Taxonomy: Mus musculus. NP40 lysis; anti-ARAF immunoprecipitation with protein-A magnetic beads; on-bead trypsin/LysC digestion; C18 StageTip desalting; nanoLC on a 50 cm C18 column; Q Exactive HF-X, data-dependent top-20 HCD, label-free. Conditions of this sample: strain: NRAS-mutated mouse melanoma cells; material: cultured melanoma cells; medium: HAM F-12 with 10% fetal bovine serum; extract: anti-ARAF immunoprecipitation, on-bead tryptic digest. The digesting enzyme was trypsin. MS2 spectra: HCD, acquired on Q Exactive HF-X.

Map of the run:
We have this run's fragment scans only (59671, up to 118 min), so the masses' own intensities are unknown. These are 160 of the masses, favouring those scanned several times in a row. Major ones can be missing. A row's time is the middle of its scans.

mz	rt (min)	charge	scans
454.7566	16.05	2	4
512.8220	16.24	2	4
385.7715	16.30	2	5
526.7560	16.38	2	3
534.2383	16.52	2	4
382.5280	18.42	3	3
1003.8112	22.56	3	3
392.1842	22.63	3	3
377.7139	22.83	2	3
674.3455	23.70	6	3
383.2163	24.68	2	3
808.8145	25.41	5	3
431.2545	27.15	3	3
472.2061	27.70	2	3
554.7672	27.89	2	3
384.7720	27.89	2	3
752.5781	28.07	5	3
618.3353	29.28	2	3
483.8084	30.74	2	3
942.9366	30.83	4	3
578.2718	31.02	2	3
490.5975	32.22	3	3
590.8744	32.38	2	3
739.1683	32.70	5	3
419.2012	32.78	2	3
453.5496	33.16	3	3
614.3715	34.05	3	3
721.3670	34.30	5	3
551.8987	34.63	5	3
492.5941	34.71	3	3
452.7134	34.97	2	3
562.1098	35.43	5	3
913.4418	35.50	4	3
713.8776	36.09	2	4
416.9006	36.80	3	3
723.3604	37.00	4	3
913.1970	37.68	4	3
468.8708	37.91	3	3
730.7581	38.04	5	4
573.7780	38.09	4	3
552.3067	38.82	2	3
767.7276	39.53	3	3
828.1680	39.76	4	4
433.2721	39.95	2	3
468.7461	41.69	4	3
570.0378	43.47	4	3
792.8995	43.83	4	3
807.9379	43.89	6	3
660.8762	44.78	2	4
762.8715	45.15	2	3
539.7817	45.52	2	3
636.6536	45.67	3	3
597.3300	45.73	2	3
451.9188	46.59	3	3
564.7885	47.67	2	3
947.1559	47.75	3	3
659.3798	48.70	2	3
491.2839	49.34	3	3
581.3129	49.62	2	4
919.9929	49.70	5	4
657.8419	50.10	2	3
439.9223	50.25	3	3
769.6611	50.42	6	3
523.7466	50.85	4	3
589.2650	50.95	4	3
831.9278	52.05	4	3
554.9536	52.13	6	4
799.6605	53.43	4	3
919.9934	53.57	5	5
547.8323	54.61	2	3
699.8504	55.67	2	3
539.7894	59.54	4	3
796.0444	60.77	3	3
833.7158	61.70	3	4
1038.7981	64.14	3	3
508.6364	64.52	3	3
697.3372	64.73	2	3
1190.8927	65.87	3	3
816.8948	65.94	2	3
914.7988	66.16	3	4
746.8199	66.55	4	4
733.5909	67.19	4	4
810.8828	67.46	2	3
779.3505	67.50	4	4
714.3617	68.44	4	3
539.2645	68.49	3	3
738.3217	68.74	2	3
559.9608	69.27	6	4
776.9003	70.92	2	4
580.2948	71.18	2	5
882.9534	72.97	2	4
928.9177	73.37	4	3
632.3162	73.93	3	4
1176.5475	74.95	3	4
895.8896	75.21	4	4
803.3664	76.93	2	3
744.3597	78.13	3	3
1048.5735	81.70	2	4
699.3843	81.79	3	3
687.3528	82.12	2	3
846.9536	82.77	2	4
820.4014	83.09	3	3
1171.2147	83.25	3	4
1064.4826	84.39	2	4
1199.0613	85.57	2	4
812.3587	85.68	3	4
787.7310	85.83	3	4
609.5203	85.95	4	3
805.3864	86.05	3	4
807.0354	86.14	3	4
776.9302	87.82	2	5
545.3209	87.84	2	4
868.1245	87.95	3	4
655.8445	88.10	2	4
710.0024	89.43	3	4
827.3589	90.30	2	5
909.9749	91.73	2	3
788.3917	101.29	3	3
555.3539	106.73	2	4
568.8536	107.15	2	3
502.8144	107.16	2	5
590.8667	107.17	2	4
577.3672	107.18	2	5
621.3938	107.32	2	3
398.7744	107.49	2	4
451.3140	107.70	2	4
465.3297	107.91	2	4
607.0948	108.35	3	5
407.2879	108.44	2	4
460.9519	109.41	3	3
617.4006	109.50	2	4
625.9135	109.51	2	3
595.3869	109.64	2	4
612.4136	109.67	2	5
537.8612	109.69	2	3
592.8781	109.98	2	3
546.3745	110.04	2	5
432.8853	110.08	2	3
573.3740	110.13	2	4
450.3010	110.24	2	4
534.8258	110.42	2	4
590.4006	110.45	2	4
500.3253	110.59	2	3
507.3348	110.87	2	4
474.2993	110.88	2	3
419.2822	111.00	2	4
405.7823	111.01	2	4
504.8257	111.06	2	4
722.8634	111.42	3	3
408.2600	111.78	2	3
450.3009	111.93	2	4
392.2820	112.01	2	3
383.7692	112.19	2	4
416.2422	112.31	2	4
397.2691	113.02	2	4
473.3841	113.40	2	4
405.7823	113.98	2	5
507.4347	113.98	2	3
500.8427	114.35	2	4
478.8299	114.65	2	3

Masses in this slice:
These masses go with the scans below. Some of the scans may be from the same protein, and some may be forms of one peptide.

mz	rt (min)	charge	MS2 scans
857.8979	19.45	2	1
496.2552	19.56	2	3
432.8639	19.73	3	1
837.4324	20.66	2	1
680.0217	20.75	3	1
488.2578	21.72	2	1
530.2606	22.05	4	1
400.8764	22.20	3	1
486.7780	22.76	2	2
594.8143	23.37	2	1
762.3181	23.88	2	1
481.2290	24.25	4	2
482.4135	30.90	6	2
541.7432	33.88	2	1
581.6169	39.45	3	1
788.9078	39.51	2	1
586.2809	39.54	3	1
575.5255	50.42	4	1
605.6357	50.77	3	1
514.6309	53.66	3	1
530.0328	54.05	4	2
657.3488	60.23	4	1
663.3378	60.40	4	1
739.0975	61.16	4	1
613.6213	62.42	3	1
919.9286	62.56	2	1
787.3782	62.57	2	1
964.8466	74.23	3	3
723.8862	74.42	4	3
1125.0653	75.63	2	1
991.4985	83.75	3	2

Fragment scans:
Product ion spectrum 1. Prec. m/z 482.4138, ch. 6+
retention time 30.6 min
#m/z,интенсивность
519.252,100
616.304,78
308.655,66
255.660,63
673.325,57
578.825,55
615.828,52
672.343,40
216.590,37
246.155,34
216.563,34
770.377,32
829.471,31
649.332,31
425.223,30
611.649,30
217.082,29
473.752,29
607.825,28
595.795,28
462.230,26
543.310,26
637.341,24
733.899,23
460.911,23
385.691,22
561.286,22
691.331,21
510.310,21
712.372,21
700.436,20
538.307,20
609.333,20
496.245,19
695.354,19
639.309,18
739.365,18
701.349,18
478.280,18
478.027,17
Possible sequences:
* GGRPGLSSLPPRGPHHLDNSSPGPGSEAR - 90%
Source protein: Ataxin-2-like protein (Atxn2l, Q7TQH0)
Peaks accounted for: int SE 217.082, y2 246.155, y6^2 308.655, y8^2 385.691, b5 425.223, y4 462.230, a6 510.310, y5 519.252, b6 538.307, y6 616.304, y7 673.325, b8 712.372, b15^2 733.899, y8 770.377

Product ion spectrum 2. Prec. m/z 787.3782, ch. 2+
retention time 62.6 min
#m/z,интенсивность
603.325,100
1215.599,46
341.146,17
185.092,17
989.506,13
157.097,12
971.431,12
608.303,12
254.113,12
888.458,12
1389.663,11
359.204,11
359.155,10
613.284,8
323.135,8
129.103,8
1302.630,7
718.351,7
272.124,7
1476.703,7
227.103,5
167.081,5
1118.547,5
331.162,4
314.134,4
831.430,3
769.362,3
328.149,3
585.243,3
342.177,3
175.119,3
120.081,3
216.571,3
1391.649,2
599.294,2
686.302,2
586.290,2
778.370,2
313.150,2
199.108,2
Possible sequences:
* PSSSPETGLDPFPSR - 99%
Source protein: Ataxin-2-like protein (Atxn2l, Q7TQH0)
Peaks accounted for: immonium F 120.081, a2 157.097, b2-H2O 167.081, y1 175.119, b2 185.092, int PE-CO 199.108, int PE 227.103, b3-H2O 254.113, b3 272.124, int SPE 314.134, int PET 328.149, a4 331.162, b4-H2O 341.146, y3-NH3 342.177, b4 359.155, y3 359.204, y11-H2O^2 599.294, y5 603.325, y11^2 608.303, int PETGLD 613.284, b7 686.302, y6 718.351, precursor-H2O^2 778.370, y7 831.430, y8 888.458, b10 971.431, y9 989.506, y10 1118.547, y11 1215.599, y12 1302.630, y13 1389.663, y14 1476.703

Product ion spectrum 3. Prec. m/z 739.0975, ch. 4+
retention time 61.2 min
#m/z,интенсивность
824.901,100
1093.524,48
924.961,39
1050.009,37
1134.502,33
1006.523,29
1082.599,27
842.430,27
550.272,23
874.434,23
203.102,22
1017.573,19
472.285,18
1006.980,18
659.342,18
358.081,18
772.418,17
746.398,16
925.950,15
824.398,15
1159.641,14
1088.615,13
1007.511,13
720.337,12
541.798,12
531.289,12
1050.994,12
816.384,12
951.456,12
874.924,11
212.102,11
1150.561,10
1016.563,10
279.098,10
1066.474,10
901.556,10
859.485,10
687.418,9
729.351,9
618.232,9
Possible sequences:
* TTYDSSLSSYTVPLEKDN[Deamidated]SEEFRQR - 70%
* TTYDSSLSSYTVPLEKDNSEEFRQ[Deamidated]R - 10%
Source protein: Ataxin-2-like protein (Atxn2l, Q7TQH0)
Fragments explained for the first candidate: b2 203.102, int YD 279.098, y13^3 550.272, y18^3 729.351, y13-NH3^2 816.384, y13^2 824.901, y14^2 874.434, y15^2 924.961, y7 951.456, y17^2 1050.009, y18^2 1093.524

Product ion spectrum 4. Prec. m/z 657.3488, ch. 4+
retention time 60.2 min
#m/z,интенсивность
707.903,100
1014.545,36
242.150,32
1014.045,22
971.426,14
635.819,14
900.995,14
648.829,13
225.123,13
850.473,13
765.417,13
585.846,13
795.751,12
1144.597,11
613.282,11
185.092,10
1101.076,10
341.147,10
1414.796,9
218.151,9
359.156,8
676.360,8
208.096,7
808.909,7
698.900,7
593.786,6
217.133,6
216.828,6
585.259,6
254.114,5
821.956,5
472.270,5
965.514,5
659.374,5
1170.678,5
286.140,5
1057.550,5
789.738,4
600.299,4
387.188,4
Possible sequences:
* LQPSSSPETGLDPFPSRILKEEAK - 99%
Source protein: Ataxin-2-like protein (Atxn2l, Q7TQH0)
Peaks accounted for: int PS 185.092, y2 218.151, b2-NH3 225.123, b2 242.150, int GLD 286.140, int PSSS 359.156, int KEE 387.188, y12^3 472.270, y10^2 585.846, b6 600.299, int PETGLD 613.282, y11^2 659.374, y18^3 676.360, y12-H2O^2 698.900, y12^2 707.903, y13^2 765.417, y22^3 795.751, y14^2 821.956, y15^2 850.473, y16^2 900.995, y17^2 965.514, y18^2 1014.045, y18^2 isotope 1014.545, y19^2 1057.550, y20^2 1101.076, y21^2 1144.597, y10 1170.678, y12 1414.796

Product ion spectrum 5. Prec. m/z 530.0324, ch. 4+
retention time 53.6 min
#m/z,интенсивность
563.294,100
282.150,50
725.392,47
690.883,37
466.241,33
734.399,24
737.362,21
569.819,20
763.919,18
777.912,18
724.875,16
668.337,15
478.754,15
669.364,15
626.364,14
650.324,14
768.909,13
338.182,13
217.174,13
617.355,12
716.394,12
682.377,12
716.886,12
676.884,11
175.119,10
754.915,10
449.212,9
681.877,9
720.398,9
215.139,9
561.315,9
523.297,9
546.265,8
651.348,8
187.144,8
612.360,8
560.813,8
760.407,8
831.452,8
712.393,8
Possible sequences:
* ELRAAQLAREIESSPQYR - 99%
Source protein: Ataxin-2-like protein (Atxn2l, Q7TQH0)
Peaks accounted for: y1 175.119, a2 215.139, y4^2 282.150, y2 338.182, y3-NH3 449.212, y3 466.241, b5-H2O 523.297, y4-NH3 546.265, b10-H2O^2 560.813, b10-H2O^2 isotope 561.315, y4 563.294, b10^2 569.819, b11-H2O^2 617.355, b11^2 626.364, y5 650.324, y11^2 668.337, b6 669.364, b12-H2O^2 681.877, b12-NH3^2 682.377, b12^2 690.883, y12^2 724.875, b13-H2O^2 725.392, b13^2 734.399, y6 737.362, b14-H2O^2 768.909, b14^2 777.912

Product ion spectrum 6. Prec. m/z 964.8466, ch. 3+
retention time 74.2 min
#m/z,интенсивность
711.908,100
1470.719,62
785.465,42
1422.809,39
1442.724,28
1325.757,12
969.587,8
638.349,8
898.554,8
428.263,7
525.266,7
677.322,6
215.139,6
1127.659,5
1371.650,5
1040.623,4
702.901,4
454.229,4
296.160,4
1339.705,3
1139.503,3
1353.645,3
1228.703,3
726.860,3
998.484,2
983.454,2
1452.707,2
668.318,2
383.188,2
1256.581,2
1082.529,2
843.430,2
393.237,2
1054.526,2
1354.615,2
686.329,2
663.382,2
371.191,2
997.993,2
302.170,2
Possible sequences:
* TLSSPSNRPSGEASVPPTSAALPFLPVGR - 90%
Source protein: Ataxin-2-like protein (Atxn2l, Q7TQH0)
Peaks accounted for: b2 215.139, int PPT 296.160, b3 302.170, b4-H2O 371.191, y7^2 393.237, y4 428.263, int PPTSA 454.229, int PPTSAA 525.266, y13^2 663.382, b14-H2O^2 677.322, b14^2 686.329, y14-H2O^2 702.901, y14^2 711.908, b15-H2O^2 726.860, y7 785.465, b8 843.430, y8 898.554, y9 969.587, b21^2 997.993, y10 1040.623, b22^2 1054.526, y11 1127.659, y12 1228.703, y13 1325.757, y27^2 1339.705, b14-H2O 1353.645, b14-NH3 1354.615, b14 1371.650, y14 1422.809, a15 1442.724, b15-H2O 1452.707, b15 1470.719

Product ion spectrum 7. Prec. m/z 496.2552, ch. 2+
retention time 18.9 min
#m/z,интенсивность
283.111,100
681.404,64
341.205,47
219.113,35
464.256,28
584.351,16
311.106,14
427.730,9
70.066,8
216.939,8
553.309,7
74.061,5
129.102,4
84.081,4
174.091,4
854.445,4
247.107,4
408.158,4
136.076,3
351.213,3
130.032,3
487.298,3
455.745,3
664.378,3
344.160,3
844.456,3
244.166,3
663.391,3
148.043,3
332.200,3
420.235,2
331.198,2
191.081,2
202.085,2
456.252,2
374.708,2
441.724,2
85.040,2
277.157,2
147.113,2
Possible sequences:
* M[Oxidation]YPPRSPK - 99%
Source protein: Ataxin-2-like protein (Atxn2l, Q7TQH0)
Peaks accounted for: immonium P 70.066, immonium K-NH3 84.081, y1-H2O 129.102, immonium Y 136.076, y1 147.113, y2 244.166, b2-CH4SO 247.107, a2 283.111, b2 311.106, y3 331.198, y6-H2O^2 332.200, y6^2 341.205, b3-CH4SO 344.160, int PPR 351.213, b3 408.158, precursor-CH4SO^2 464.256, y4 487.298, y5 584.351, y6-H2O 663.391, y6-NH3 664.378, y6 681.404

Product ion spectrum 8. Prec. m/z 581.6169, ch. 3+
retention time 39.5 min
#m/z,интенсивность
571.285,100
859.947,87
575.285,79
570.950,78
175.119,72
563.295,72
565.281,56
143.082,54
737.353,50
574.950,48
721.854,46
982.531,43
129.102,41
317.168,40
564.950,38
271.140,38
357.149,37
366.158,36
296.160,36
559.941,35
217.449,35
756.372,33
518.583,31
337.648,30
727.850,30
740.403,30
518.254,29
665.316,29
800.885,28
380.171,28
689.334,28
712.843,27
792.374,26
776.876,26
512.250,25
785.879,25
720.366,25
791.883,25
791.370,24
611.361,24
Possible sequences: none found

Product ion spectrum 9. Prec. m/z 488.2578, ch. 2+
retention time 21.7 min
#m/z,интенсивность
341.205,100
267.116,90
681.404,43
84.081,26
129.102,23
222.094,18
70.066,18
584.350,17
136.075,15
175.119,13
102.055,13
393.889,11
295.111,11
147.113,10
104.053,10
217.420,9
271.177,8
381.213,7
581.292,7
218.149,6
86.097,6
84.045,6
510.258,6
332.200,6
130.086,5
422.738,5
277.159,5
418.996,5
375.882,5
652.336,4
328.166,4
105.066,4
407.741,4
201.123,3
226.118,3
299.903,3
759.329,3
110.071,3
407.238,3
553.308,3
Compared with scan 7, the neutral mass is about 15.99 Da lighter. The peaks in common include scan 7's y1, y5, y6 and y6^2. Shifted by that mass: that scan's b2 to 295.111.
Possible sequences:
* MYPPRSPK - 95%
Source protein: Ataxin-2-like protein (Atxn2l, Q7TQH0)
Peaks accounted for: immonium P 70.066, immonium K-NH3 84.081, immonium M 104.053, y1-H2O 129.102, y1-NH3 130.086, immonium Y 136.075, y1 147.113, a2 267.116, b2 295.111, y6-H2O^2 332.200, y6^2 341.205, y7^2 422.738, y5 584.350, y6 681.404

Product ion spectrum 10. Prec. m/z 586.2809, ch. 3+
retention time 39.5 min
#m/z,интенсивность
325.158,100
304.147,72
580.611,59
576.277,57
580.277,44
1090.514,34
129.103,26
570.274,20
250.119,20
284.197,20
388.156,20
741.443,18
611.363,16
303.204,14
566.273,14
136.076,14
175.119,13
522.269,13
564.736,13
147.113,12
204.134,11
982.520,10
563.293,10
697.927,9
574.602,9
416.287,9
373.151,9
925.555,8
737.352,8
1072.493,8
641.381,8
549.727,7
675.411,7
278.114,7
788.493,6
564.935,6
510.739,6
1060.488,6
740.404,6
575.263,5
Possible sequences:
* AAQLAREIESSPQYR with a calcium ion in place of two protons (+37.947 Da); the site is not settled - 40%
Source protein: Ataxin-2-like protein (Atxn2l, Q7TQH0), if the peptide is right
Peaks accounted for: immonium Y 136.076, y1 175.119, b9^2 510.739, y4 563.293, y9-H2O^2 564.736, precursor-H2O^3 580.277, precursor-NH3^3 580.611, b6 611.363, y6 737.352, b7 740.404

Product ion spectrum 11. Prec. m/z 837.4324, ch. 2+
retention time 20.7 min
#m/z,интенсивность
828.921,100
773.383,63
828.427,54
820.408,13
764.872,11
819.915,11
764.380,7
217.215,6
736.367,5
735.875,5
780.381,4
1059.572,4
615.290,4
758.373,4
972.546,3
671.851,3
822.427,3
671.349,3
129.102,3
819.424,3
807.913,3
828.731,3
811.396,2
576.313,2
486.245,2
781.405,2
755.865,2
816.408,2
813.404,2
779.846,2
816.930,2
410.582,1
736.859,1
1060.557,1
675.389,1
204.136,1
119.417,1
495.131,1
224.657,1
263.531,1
Possible sequences:
* QGSGRESPSLVSREGK - 99%
Source protein: Ataxin-2-like protein (Atxn2l, Q7TQH0)
Peaks accounted for: y1-H2O 129.102, y2 204.136, b5 486.245, y5 576.313, b6 615.290, b13^2 671.349, b13^2 isotope 671.851, y6 675.389, b14^2 735.875, y14-NH3^2 736.367, b15-NH3^2 755.865, b15^2 764.380, precursor-H2O^2 828.427, precursor-NH3^2 828.921, y9 972.546, y10 1059.572

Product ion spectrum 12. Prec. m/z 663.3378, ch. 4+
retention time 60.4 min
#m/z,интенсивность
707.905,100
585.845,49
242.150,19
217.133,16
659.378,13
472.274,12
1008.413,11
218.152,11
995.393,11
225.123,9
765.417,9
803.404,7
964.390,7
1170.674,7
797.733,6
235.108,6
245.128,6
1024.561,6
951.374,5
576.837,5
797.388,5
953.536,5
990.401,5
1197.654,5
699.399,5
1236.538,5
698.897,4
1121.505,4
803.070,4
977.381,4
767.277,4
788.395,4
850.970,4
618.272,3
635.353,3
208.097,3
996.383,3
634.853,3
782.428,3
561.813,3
Possible sequences:
* LQPSSSPETGLDPFPSRILKEEAK, carrying an aluminium ion in place of three protons (+23.958 Da) at an undetermined site - 40%
Source protein: Ataxin-2-like protein (Atxn2l, Q7TQH0), if the peptide is right
Peaks accounted for: int PF-CO 217.133, y2 218.152, b2-NH3 225.123, b2 242.150, int PF 245.128, y12^3 472.274, y10-H2O^2 576.837, y10^2 585.845, y11^2 659.378, y12-H2O^2 698.897, y6-H2O 699.399, y12^2 707.905, y13^2 765.417, b10-H2O 990.401, b10 1008.413, b11 1121.505, y10 1170.674, b12 1236.538

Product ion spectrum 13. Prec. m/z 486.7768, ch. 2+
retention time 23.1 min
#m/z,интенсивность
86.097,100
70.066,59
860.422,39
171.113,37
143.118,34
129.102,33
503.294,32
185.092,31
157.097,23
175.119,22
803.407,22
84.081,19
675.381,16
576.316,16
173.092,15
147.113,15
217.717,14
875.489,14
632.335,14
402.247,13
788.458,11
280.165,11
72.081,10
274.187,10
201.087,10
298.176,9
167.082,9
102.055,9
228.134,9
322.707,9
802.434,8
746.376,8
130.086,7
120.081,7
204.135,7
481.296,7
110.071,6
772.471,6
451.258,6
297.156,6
Against scan 11, this peptide measures about 701.31 Da lighter. The peaks in common include scan 11's y2, y5 and y6.
Possible sequences:
* PSLVSREGK - 99%
Source protein: Ataxin-2-like protein (Atxn2l, Q7TQH0)
Peaks accounted for: immonium P 70.066, immonium V 72.081, immonium K-NH3 84.081, immonium L/I 86.097, immonium E 102.055, y1-H2O 129.102, y1-NH3 130.086, y1 147.113, a2 157.097, b2-H2O 167.082, b2 185.092, y2 204.135, b3-H2O 280.165, b3 298.176, y5 576.316, y6 675.381, y7 788.458, y8 875.489

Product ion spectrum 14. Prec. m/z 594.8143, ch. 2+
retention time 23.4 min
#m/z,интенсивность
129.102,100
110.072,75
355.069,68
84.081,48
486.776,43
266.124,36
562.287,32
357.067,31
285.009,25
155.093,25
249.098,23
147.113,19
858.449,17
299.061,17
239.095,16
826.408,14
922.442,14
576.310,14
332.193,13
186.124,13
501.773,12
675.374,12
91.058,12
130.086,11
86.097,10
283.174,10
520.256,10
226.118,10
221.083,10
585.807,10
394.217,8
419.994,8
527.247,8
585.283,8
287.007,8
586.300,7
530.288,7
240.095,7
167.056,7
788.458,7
Compared with scan 13, this peptide measures about 216.08 Da heavier. Recurring here: that scan's y1, y5, y6 and y7.
Possible sequences:
* ESPSLVSREGK - 99%
Source protein: Ataxin-2-like protein (Atxn2l, Q7TQH0)
Peaks accounted for: immonium K-NH3 84.081, immonium L/I 86.097, y1-H2O 129.102, y1-NH3 130.086, y1 147.113, y2-H2O 186.124, y9^2 486.776, y10^2 530.288, y5 576.310, precursor-H2O^2 585.807, precursor-NH3^2 586.300, y6 675.374, y7 788.458

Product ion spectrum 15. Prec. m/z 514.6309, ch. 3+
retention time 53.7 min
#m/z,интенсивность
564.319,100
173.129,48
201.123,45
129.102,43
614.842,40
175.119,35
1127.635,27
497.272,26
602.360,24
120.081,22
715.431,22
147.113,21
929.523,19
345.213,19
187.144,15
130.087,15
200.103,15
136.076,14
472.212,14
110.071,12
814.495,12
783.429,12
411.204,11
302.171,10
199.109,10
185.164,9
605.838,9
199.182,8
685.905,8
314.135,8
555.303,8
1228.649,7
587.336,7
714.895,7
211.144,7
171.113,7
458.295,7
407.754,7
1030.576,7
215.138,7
Possible sequences:
* LSLTPTDVKELPTK - 99%
Source protein: Ataxin-2-like protein (Atxn2l, Q7TQH0)
Peaks accounted for: y1-H2O 129.102, y1-NH3 130.087, y1 147.113, int TP-CO 171.113, a2 173.129, int LT-CO 187.144, int TP 199.109, b2 201.123, int LP 211.144, int LT 215.138, int SLT 302.171, int PTD 314.135, y3 345.213, y7^2 407.754, y4 458.295, y10-H2O^2 555.303, y10^2 564.319, y5 587.336, y11-H2O^2 605.838, y11^2 614.842, y13^2 714.895, y6 715.431, y7 814.495, y8 929.523, y9 1030.576, y10 1127.635

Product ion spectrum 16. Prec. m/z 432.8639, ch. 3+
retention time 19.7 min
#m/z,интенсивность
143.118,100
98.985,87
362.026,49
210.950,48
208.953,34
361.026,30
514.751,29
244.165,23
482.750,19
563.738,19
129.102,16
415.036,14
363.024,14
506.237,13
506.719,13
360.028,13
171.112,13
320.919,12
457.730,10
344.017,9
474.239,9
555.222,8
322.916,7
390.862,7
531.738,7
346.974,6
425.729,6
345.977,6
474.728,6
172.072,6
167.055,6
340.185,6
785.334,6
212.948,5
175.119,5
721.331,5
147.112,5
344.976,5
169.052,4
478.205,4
Possible sequences:
* GINGGPSRM[Oxidation]S[Phospho]PK - 75%
* GINGGPS[Phospho]RM[Oxidation]SPK - 10%
Source protein: Ataxin-2-like protein (Atxn2l, Q7TQH0), if the peptide is right
Fragments explained for the first candidate: y1-H2O 129.102, a2 143.118, y1 147.112, b2 171.112, y2 244.165, y9-H3PO4^2 457.730, y8^2 478.205, y9^2 506.719, y10-H3PO4^2 514.751, y10-CH4SO^2 531.738, y10-NH3^2 555.222, y10^2 563.738

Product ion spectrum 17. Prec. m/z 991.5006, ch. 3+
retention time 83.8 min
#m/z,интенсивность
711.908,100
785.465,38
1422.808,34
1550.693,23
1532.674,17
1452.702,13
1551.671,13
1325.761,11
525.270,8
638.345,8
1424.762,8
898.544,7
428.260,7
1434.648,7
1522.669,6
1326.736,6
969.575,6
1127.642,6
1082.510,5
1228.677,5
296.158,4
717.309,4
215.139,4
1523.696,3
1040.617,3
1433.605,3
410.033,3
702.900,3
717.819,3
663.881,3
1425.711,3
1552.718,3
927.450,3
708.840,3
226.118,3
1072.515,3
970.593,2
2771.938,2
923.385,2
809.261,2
Relative to scan 6, this peptide measures about 79.96 Da heavier. Recurring here: that scan's y7, y8, y9, y10, y11, y13, y14 and y14^2. Moved by the same mass: scan 6's b8 to 923.385, b15 to 1550.693.
Possible sequences:
* TLSS[Phospho]PSNRPSGEASVPPTSAALPFLPVGR - 60%
* TLS[Phospho]SPSNRPSGEASVPPTSAALPFLPVGR - 15%
* TLSSPS[Phospho]NRPSGEASVPPTSAALPFLPVGR - 10%
Source protein: Ataxin-2-like protein (Atxn2l, Q7TQH0)
Fragments explained for the first candidate: b2 215.139, int PPT 296.158, y4 428.260, y14-H2O^2 702.900, y14^2 711.908, b14-H2O^2 717.309, y7 785.465, y8 898.544, b8 923.385, y9 969.575, y10 1040.617, y11 1127.642, y13 1325.761, y14 1422.808, b14-H2O 1433.605, b15-H3PO4 1452.702, b15-H2O 1532.674, b15 1550.693

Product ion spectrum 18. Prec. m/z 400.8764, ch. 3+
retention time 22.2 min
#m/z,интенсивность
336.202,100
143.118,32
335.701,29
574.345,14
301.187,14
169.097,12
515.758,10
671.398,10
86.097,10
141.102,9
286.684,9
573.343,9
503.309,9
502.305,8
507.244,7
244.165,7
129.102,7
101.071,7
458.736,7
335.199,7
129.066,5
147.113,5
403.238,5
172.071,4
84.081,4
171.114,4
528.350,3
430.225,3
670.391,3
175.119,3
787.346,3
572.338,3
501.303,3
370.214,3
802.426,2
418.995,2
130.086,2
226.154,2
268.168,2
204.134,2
Possible sequences:
* GINGGPSRMSPK - 99%
Source protein: Ataxin-2-like protein (Atxn2l, Q7TQH0)
Peaks accounted for: immonium K-NH3 84.081, immonium L/I 86.097, y1-H2O 129.102, y1-NH3 130.086, a2 143.118, y1 147.113, b2 171.114, y2-H2O 226.154, y2 244.165, y8^2 430.225, y9^2 458.736, y10-NH3^2 507.244, y10^2 515.758, y7 802.426

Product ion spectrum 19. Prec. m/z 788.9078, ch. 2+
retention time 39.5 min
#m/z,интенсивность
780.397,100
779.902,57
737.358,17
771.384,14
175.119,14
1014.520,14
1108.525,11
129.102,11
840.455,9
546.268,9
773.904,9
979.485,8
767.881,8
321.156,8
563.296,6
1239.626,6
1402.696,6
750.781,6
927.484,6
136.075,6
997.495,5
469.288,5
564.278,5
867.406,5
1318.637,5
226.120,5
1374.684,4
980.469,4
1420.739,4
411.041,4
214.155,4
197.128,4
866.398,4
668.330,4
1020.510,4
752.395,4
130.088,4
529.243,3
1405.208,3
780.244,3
Relative to scan 5, the neutral mass is about 540.30 Da lighter. The peaks in common include that scan's y1, y4, y6 and y11^2.
Possible sequences:
* QLAREIESSPQYR - 99%
Source protein: Ataxin-2-like protein (Atxn2l, Q7TQH0)
Peaks accounted for: immonium Y 136.075, y1 175.119, a2 214.155, int PQ 226.120, y2-NH3 321.156, b4 469.288, y4-NH3 546.268, y4 563.296, y11^2 668.330, y6 737.358, precursor-H2O^2 779.902, precursor-NH3^2 780.397, b7 840.455, y7 866.398, b8 927.484, y8 979.485, b9-NH3 997.495, b9 1014.520, y9 1108.525, b11 1239.626, y11-NH3 1318.637, b12 1402.696

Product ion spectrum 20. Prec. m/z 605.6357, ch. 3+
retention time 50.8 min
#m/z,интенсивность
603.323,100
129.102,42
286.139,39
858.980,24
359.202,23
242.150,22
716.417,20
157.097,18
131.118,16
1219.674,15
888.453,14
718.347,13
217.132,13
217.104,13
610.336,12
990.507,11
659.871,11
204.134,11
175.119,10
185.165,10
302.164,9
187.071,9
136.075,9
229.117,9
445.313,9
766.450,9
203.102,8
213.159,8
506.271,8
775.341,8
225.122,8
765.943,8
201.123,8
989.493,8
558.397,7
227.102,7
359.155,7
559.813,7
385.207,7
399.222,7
Relative to scan 2, this peptide measures about 241.14 Da heavier. Shared peaks include scan 2's y1, y3, y5, y6, y8 and y9.
Possible sequences:
* LQPSSSPETGLDPFPSR - 99%
Source protein: Ataxin-2-like protein (Atxn2l, Q7TQH0)
Peaks accounted for: y1 175.119, b2-NH3 225.122, b2 242.150, int GLD 286.139, y5^2 302.164, int PSSS 359.155, y3 359.202, y4 506.271, y5 603.323, y6 718.347, y8 888.453, y9 989.493

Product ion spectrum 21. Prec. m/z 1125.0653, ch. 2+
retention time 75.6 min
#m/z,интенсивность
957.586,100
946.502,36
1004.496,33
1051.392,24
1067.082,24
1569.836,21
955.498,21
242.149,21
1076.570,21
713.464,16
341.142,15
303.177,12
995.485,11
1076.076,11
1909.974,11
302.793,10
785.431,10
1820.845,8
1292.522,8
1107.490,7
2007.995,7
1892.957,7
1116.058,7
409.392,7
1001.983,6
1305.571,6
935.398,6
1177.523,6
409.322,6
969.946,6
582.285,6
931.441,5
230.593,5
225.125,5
Possible sequences:
* LQPSSS[Phospho]PETGLDPFPSRILK - 75%
* LQPSS[Phospho]SPETGLDPFPSRILK - 5%
* LQPS[Phospho]SSPETGLDPFPSRILK - 5%
Source protein: Ataxin-2-like protein (Atxn2l, Q7TQH0)
Fragments explained for the first candidate: b2-NH3 225.125, b2 242.149, b6-H3PO4 582.285, y6 713.464, y14^2 785.431, y18-H3PO4^2 955.498, y8 957.586, b18^2 995.485, y18^2 1004.496, precursor-H3PO4^2 1076.076, precursor-H3PO4^2 isotope 1076.570, precursor-H2O^2 1116.058, b11 1177.523, b12 1292.522, y14 1569.836, y18-H3PO4 1909.974, y18 2007.995

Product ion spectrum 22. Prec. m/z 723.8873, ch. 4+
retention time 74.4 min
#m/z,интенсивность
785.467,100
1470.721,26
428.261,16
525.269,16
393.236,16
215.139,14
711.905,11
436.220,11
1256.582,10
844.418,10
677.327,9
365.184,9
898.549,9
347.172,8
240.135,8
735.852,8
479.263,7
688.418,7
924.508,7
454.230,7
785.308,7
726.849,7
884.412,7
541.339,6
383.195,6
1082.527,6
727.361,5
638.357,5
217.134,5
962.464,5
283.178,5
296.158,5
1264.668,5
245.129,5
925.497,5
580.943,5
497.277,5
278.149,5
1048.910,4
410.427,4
Same neutral mass as scan 6, at another charge and at about the same time. Recurring here: scan 6's b2, b15, y4, y7, y7^2, y8 and y14^2.
Possible sequences:
* TLSSPSNRPSGEASVPPTSAALPFLPVGR - 90%
Source protein: Ataxin-2-like protein (Atxn2l, Q7TQH0)
Peaks accounted for: b2 215.139, int PF-CO 217.134, int PF 245.129, int PPT-H2O 278.149, int PPT 296.158, int PPTS 383.195, y7^2 393.236, y4 428.261, int PPTSA 454.230, int PPTSAA 525.269, y5 541.339, b14-H2O^2 677.327, y6 688.418, y14^2 711.905, b15-H2O^2 726.849, b15-NH3^2 727.361, b15^2 735.852, y7 785.467, y8 898.549, y19-H2O^2 924.508, b20^2 962.464, b15 1470.721

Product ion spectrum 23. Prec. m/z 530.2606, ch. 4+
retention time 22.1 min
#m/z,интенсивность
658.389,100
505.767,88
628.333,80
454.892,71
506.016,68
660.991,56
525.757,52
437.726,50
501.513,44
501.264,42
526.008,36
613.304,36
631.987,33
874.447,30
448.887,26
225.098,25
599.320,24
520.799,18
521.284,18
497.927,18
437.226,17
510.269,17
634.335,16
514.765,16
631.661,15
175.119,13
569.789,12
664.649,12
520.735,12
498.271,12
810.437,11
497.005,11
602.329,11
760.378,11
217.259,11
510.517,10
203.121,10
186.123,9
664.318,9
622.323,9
Possible sequences: unknown

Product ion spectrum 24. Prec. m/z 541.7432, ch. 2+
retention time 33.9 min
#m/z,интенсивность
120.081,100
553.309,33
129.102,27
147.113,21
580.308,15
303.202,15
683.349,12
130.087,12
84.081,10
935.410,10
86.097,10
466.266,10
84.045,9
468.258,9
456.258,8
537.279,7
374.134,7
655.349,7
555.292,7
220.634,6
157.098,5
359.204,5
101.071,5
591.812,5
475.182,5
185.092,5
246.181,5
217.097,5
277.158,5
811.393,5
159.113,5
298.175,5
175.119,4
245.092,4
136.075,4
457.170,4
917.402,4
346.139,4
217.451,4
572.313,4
Possible sequences:
* FN[Ammonia-loss]EENYGVK - 75%
Source protein: Ataxin-2-like protein (Atxn2l, Q7TQH0), if the peptide is right
Peaks accounted for: immonium E-H2O 84.045, immonium K-NH3 84.081, immonium F 120.081, y1-H2O 129.102, y1-NH3 130.087, immonium Y 136.075, y1 147.113, int GV 157.098, a2 217.097, b2 245.092, y2 246.181, y3 303.202, a3 346.139, b3 374.134, y4 466.266, y5 580.308, y8-H2O 917.402, y8 935.410

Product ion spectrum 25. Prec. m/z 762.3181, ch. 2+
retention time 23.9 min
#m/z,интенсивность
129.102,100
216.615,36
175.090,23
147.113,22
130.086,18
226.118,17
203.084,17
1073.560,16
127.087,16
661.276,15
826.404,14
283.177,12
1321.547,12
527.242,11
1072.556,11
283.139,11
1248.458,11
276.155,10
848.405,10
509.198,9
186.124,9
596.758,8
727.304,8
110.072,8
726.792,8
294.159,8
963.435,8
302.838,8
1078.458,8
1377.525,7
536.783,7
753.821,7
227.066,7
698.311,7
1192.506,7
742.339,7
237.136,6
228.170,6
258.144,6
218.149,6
Possible sequences:
* AMENDDGRTEEEK - 99%
Source protein: Ataxin-2-like protein (Atxn2l, Q7TQH0)
Peaks accounted for: y1-H2O 129.102, y1-NH3 130.086, y1 147.113, a2 175.090, b2 203.084, y2-H2O 258.144, y2 276.155, y10^2 596.758, y11^2 661.276, y12^2 726.792, y7 848.405, y8 963.435, y9 1078.458, y10 1192.506, b11 1248.458, y11 1321.547, b12 1377.525

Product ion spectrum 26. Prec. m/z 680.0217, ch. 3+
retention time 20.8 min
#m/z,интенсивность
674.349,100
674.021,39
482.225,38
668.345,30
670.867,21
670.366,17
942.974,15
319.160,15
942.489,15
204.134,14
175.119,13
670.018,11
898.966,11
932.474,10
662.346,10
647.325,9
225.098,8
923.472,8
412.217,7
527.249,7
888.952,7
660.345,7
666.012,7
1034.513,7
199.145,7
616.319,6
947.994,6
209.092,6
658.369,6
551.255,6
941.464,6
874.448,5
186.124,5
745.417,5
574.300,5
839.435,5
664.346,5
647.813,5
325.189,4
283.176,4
Possible sequences:
* HSAVQRQGSGRESPSLVSR - 90%
Source protein: Ataxin-2-like protein (Atxn2l, Q7TQH0)
Peaks accounted for: y1 175.119, b2 225.098, b11-NH3^2 574.300, y12^2 616.319, b12^2 647.325, b6-NH3 662.346, precursor-H2O^3 674.021, precursor-NH3^3 674.349, y7 745.417, b16^2 839.435, y8 874.448, b17^2 888.952, y17-NH3^2 898.966, b18-H2O^2 923.472, b18^2 932.474, y18-NH3^2 942.489

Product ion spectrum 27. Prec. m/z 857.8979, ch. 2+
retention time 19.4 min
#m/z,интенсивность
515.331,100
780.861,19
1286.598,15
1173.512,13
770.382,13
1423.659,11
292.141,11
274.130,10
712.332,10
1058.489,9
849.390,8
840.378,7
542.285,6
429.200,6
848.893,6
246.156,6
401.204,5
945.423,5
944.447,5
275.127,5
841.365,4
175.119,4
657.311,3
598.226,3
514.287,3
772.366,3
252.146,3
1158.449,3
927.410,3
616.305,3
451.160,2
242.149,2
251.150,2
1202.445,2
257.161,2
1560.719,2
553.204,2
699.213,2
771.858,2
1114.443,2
Relative to scan 1, the neutral mass is about 1174.66 Da lighter. Recurring here: that scan's y2, y6 and y8.
Possible sequences:
* GPHHLDNSSPGPGSEAR - 99%
Source protein: Ataxin-2-like protein (Atxn2l, Q7TQH0)
Peaks accounted for: y1 175.119, y2 246.156, int HL 251.150, b3-H2O 274.130, int HH 275.127, b3 292.141, a4 401.204, b4 429.200, a5 514.287, b5 542.285, y6 616.305, b6 657.311, y14^2 712.332, y8 770.382, y15-H2O^2 771.858, y15-H2O^2 isotope 772.366, y15^2 780.861, b8-H2O 840.378, b8-NH3 841.365, precursor-H2O^2 848.893, precursor-NH3^2 849.390, b9-H2O 927.410, y10 944.447, b9 945.423, y11 1058.489, y12 1173.512, y13 1286.598, y14 1423.659, y15 1560.719

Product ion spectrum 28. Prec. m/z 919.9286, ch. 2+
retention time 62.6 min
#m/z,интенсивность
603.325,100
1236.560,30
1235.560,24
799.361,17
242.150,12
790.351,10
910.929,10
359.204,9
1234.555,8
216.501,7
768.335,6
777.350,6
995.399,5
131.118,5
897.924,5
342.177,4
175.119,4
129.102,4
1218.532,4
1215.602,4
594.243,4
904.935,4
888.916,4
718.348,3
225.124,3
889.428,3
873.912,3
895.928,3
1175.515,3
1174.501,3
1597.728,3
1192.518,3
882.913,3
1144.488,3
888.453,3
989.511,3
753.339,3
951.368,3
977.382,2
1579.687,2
Possible sequences:
* LQPSSSPETGLDPFPSR plus an aluminium ion in place of three protons (+23.958 Da), site not determined - 40%
Source protein: Ataxin-2-like protein (Atxn2l, Q7TQH0), if the peptide is right
Peaks accounted for: y1 175.119, b2-NH3 225.124, b2 242.150, y3-NH3 342.177, y3 359.204, y5 603.325, y6 718.348, y15-H2O^2 790.351, y15^2 799.361, y8 888.453, precursor-H2O^2 910.929, y9 989.511, b12-H2O 1218.532, y15-H2O 1579.687, y15 1597.728

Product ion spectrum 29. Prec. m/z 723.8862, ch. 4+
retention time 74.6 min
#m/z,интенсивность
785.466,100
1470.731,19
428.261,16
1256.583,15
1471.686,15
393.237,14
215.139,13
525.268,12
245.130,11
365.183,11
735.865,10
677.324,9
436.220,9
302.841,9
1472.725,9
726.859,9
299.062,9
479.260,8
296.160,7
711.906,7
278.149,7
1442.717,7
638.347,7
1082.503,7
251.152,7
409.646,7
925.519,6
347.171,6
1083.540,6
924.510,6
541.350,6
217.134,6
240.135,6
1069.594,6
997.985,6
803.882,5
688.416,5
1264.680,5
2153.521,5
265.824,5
Same neutral mass as scan 6, at another charge and at about the same time. Recurring here: that scan's b2, b15, b21^2, y4, y7, y7^2 and y14^2.
Possible sequences:
* TLSSPSNRPSGEASVPPTSAALPFLPVGR - 90%
Source protein: Ataxin-2-like protein (Atxn2l, Q7TQH0)
Peaks accounted for: b2 215.139, int PF-CO 217.134, int PF 245.130, int PPT-H2O 278.149, int PPT 296.160, y7^2 393.237, y4 428.261, int PPTSAA 525.268, y5 541.350, b14-H2O^2 677.324, y6 688.416, y14^2 711.906, b15-H2O^2 726.859, b15^2 735.865, y7 785.466, y19-H2O^2 924.510, b21^2 997.985, a15 1442.717, b15 1470.731

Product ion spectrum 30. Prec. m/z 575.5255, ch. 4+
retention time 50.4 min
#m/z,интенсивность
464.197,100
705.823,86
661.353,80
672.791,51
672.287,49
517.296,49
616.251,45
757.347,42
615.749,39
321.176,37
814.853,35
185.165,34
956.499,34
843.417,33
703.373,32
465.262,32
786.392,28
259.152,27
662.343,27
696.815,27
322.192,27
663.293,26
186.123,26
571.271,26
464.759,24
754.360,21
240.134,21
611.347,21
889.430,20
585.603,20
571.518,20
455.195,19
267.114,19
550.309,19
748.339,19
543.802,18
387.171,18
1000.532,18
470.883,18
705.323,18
Possible sequences:
* GKEKEVDGLLTSDPMGSPVSSK + a calcium ion in place of two protons (+37.947 Da) (site open) - 90%
Source protein: Ataxin-2-like protein (Atxn2l, Q7TQH0)
Peaks accounted for: b2 186.123, y5^2 259.152, y3 321.176, b13^3 470.883, y5 517.296, precursor-NH3^4 571.271, precursor-NH3^4 isotope 571.518, y12^2 615.749, y12^2 isotope 616.251, y7 661.353, y13-H2O^2 663.293, y13^2 672.287, y13^2 isotope 672.791, b13-H2O^2 696.815, y20^3 705.323, b13^2 705.823, y15-H2O^2 748.339, y15^2 757.347, b7 786.392, y16^2 814.853, b8 843.417, y9 889.430, b9 956.499

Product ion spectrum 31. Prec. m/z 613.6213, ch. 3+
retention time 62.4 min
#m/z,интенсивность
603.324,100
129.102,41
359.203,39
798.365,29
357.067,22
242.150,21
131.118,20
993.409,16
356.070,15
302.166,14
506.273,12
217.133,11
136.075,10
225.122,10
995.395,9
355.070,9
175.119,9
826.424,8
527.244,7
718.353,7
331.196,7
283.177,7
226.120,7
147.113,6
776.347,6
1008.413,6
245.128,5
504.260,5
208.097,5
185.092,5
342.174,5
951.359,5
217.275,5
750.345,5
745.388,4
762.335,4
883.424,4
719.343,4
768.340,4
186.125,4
Possible sequences:
* LQPSSSPETGLDPFPSR with an aluminium ion in place of three protons (+23.958 Da); the site is not settled - 40%
Source protein: Ataxin-2-like protein (Atxn2l, Q7TQH0), if the peptide is right
Peaks accounted for: y1 175.119, int PS 185.092, b2-NH3 225.122, int QP 226.120, b2 242.150, y2-NH3 245.128, y5^2 302.166, y3-NH3 342.174, y3 359.203, y4 506.273, y5 603.324, y6 718.353, b10 1008.413

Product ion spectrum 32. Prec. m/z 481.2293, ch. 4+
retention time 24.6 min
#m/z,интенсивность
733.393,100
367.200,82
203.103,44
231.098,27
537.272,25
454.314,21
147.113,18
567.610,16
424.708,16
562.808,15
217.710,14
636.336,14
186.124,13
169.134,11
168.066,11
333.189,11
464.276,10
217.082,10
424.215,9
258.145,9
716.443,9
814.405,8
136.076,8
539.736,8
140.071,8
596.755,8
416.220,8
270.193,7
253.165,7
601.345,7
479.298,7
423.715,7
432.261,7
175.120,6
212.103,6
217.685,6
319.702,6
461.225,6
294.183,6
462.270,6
Compared with scan 25, this peptide measures about 398.27 Da heavier. Shared peaks include scan 25's y1 and y10^2. Shifted by that mass: scan 25's b2 to 601.345 (b5 here).
Possible sequences:
* LRIAM[Oxidation]ENDDGRTEEEK - 99%
Source protein: Ataxin-2-like protein (Atxn2l, Q7TQH0)
Peaks accounted for: y1 147.113, y3^2 203.103, b2-NH3 253.165, y2-H2O 258.145, b2 270.193, y7^2 424.708, b4 454.314, y9^2 539.736, y10^2 596.755, b5 601.345

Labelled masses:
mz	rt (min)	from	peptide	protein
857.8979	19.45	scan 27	GPHHLDNSSPGPGSEAR	Atxn2l
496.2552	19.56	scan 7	M[Oxidation]YPPRSPK	Atxn2l
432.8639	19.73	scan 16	GINGGPSRM[Oxidation]S[Phospho]PK (uncertain)	Atxn2l, if the peptide is right
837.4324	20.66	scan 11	QGSGRESPSLVSREGK	Atxn2l
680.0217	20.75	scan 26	HSAVQRQGSGRESPSLVSR	Atxn2l
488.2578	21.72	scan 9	MYPPRSPK	Atxn2l
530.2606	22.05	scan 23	unassigned	-
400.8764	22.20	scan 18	GINGGPSRMSPK	Atxn2l
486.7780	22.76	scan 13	PSLVSREGK	Atxn2l
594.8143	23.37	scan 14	ESPSLVSREGK	Atxn2l
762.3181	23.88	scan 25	AMENDDGRTEEEK	Atxn2l
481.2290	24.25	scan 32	LRIAM[Oxidation]ENDDGRTEEEK	Atxn2l
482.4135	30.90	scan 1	GGRPGLSSLPPRGPHHLDNSSPGPGSEAR	Atxn2l
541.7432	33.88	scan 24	FN[Ammonia-loss]EENYGVK (uncertain)	Atxn2l, if the peptide is right
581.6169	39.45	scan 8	unassigned	-
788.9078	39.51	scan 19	QLAREIESSPQYR	Atxn2l
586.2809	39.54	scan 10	AAQLAREIESSPQYR + a calcium ion in place of two protons (+37.947 Da) (site open) (only a guess)	Atxn2l, if the peptide is right
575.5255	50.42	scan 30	GKEKEVDGLLTSDPMGSPVSSK, carrying a calcium ion in place of two protons (+37.947 Da) at an undetermined site	Atxn2l
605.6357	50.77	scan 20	LQPSSSPETGLDPFPSR	Atxn2l
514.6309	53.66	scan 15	LSLTPTDVKELPTK	Atxn2l
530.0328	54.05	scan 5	ELRAAQLAREIESSPQYR	Atxn2l
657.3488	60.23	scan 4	LQPSSSPETGLDPFPSRILKEEAK	Atxn2l
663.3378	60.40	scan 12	LQPSSSPETGLDPFPSRILKEEAK with an aluminium ion in place of three protons (+23.958 Da); the site is not settled (only a guess)	Atxn2l, if the peptide is right
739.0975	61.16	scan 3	TTYDSSLSSYTVPLEKDN[Deamidated]SEEFRQR (site uncertain)	Atxn2l
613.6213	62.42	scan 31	LQPSSSPETGLDPFPSR + an aluminium ion in place of three protons (+23.958 Da) (site open) (only a guess)	Atxn2l, if the peptide is right
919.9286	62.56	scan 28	LQPSSSPETGLDPFPSR and an aluminium ion in place of three protons (+23.958 Da), position not fixed by the fragments (only a guess)	Atxn2l, if the peptide is right
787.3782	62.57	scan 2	PSSSPETGLDPFPSR	Atxn2l
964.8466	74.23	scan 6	TLSSPSNRPSGEASVPPTSAALPFLPVGR	Atxn2l
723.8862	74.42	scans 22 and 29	TLSSPSNRPSGEASVPPTSAALPFLPVGR	Atxn2l
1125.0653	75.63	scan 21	LQPSSS[Phospho]PETGLDPFPSRILK (site uncertain)	Atxn2l
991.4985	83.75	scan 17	TLSS[Phospho]PSNRPSGEASVPPTSAALPFLPVGR (site uncertain)	Atxn2l

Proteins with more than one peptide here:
- Scans 1, 2, 3, 4, 5, 6, 7, 9, 11, 13, 14, 15, 17, 18, 19, 20, 21, 22, 25, 26, 27, 29, 30 and 32: 20 peptides of Ataxin-2-like protein (Atxn2l, Q7TQH0). These scans cover residues 266-346, 369-409, 419-455, 502-515 and 557-602 of its 1049 residues. Scans 10, 12, 16, 24, 28 and 31 may belong here too.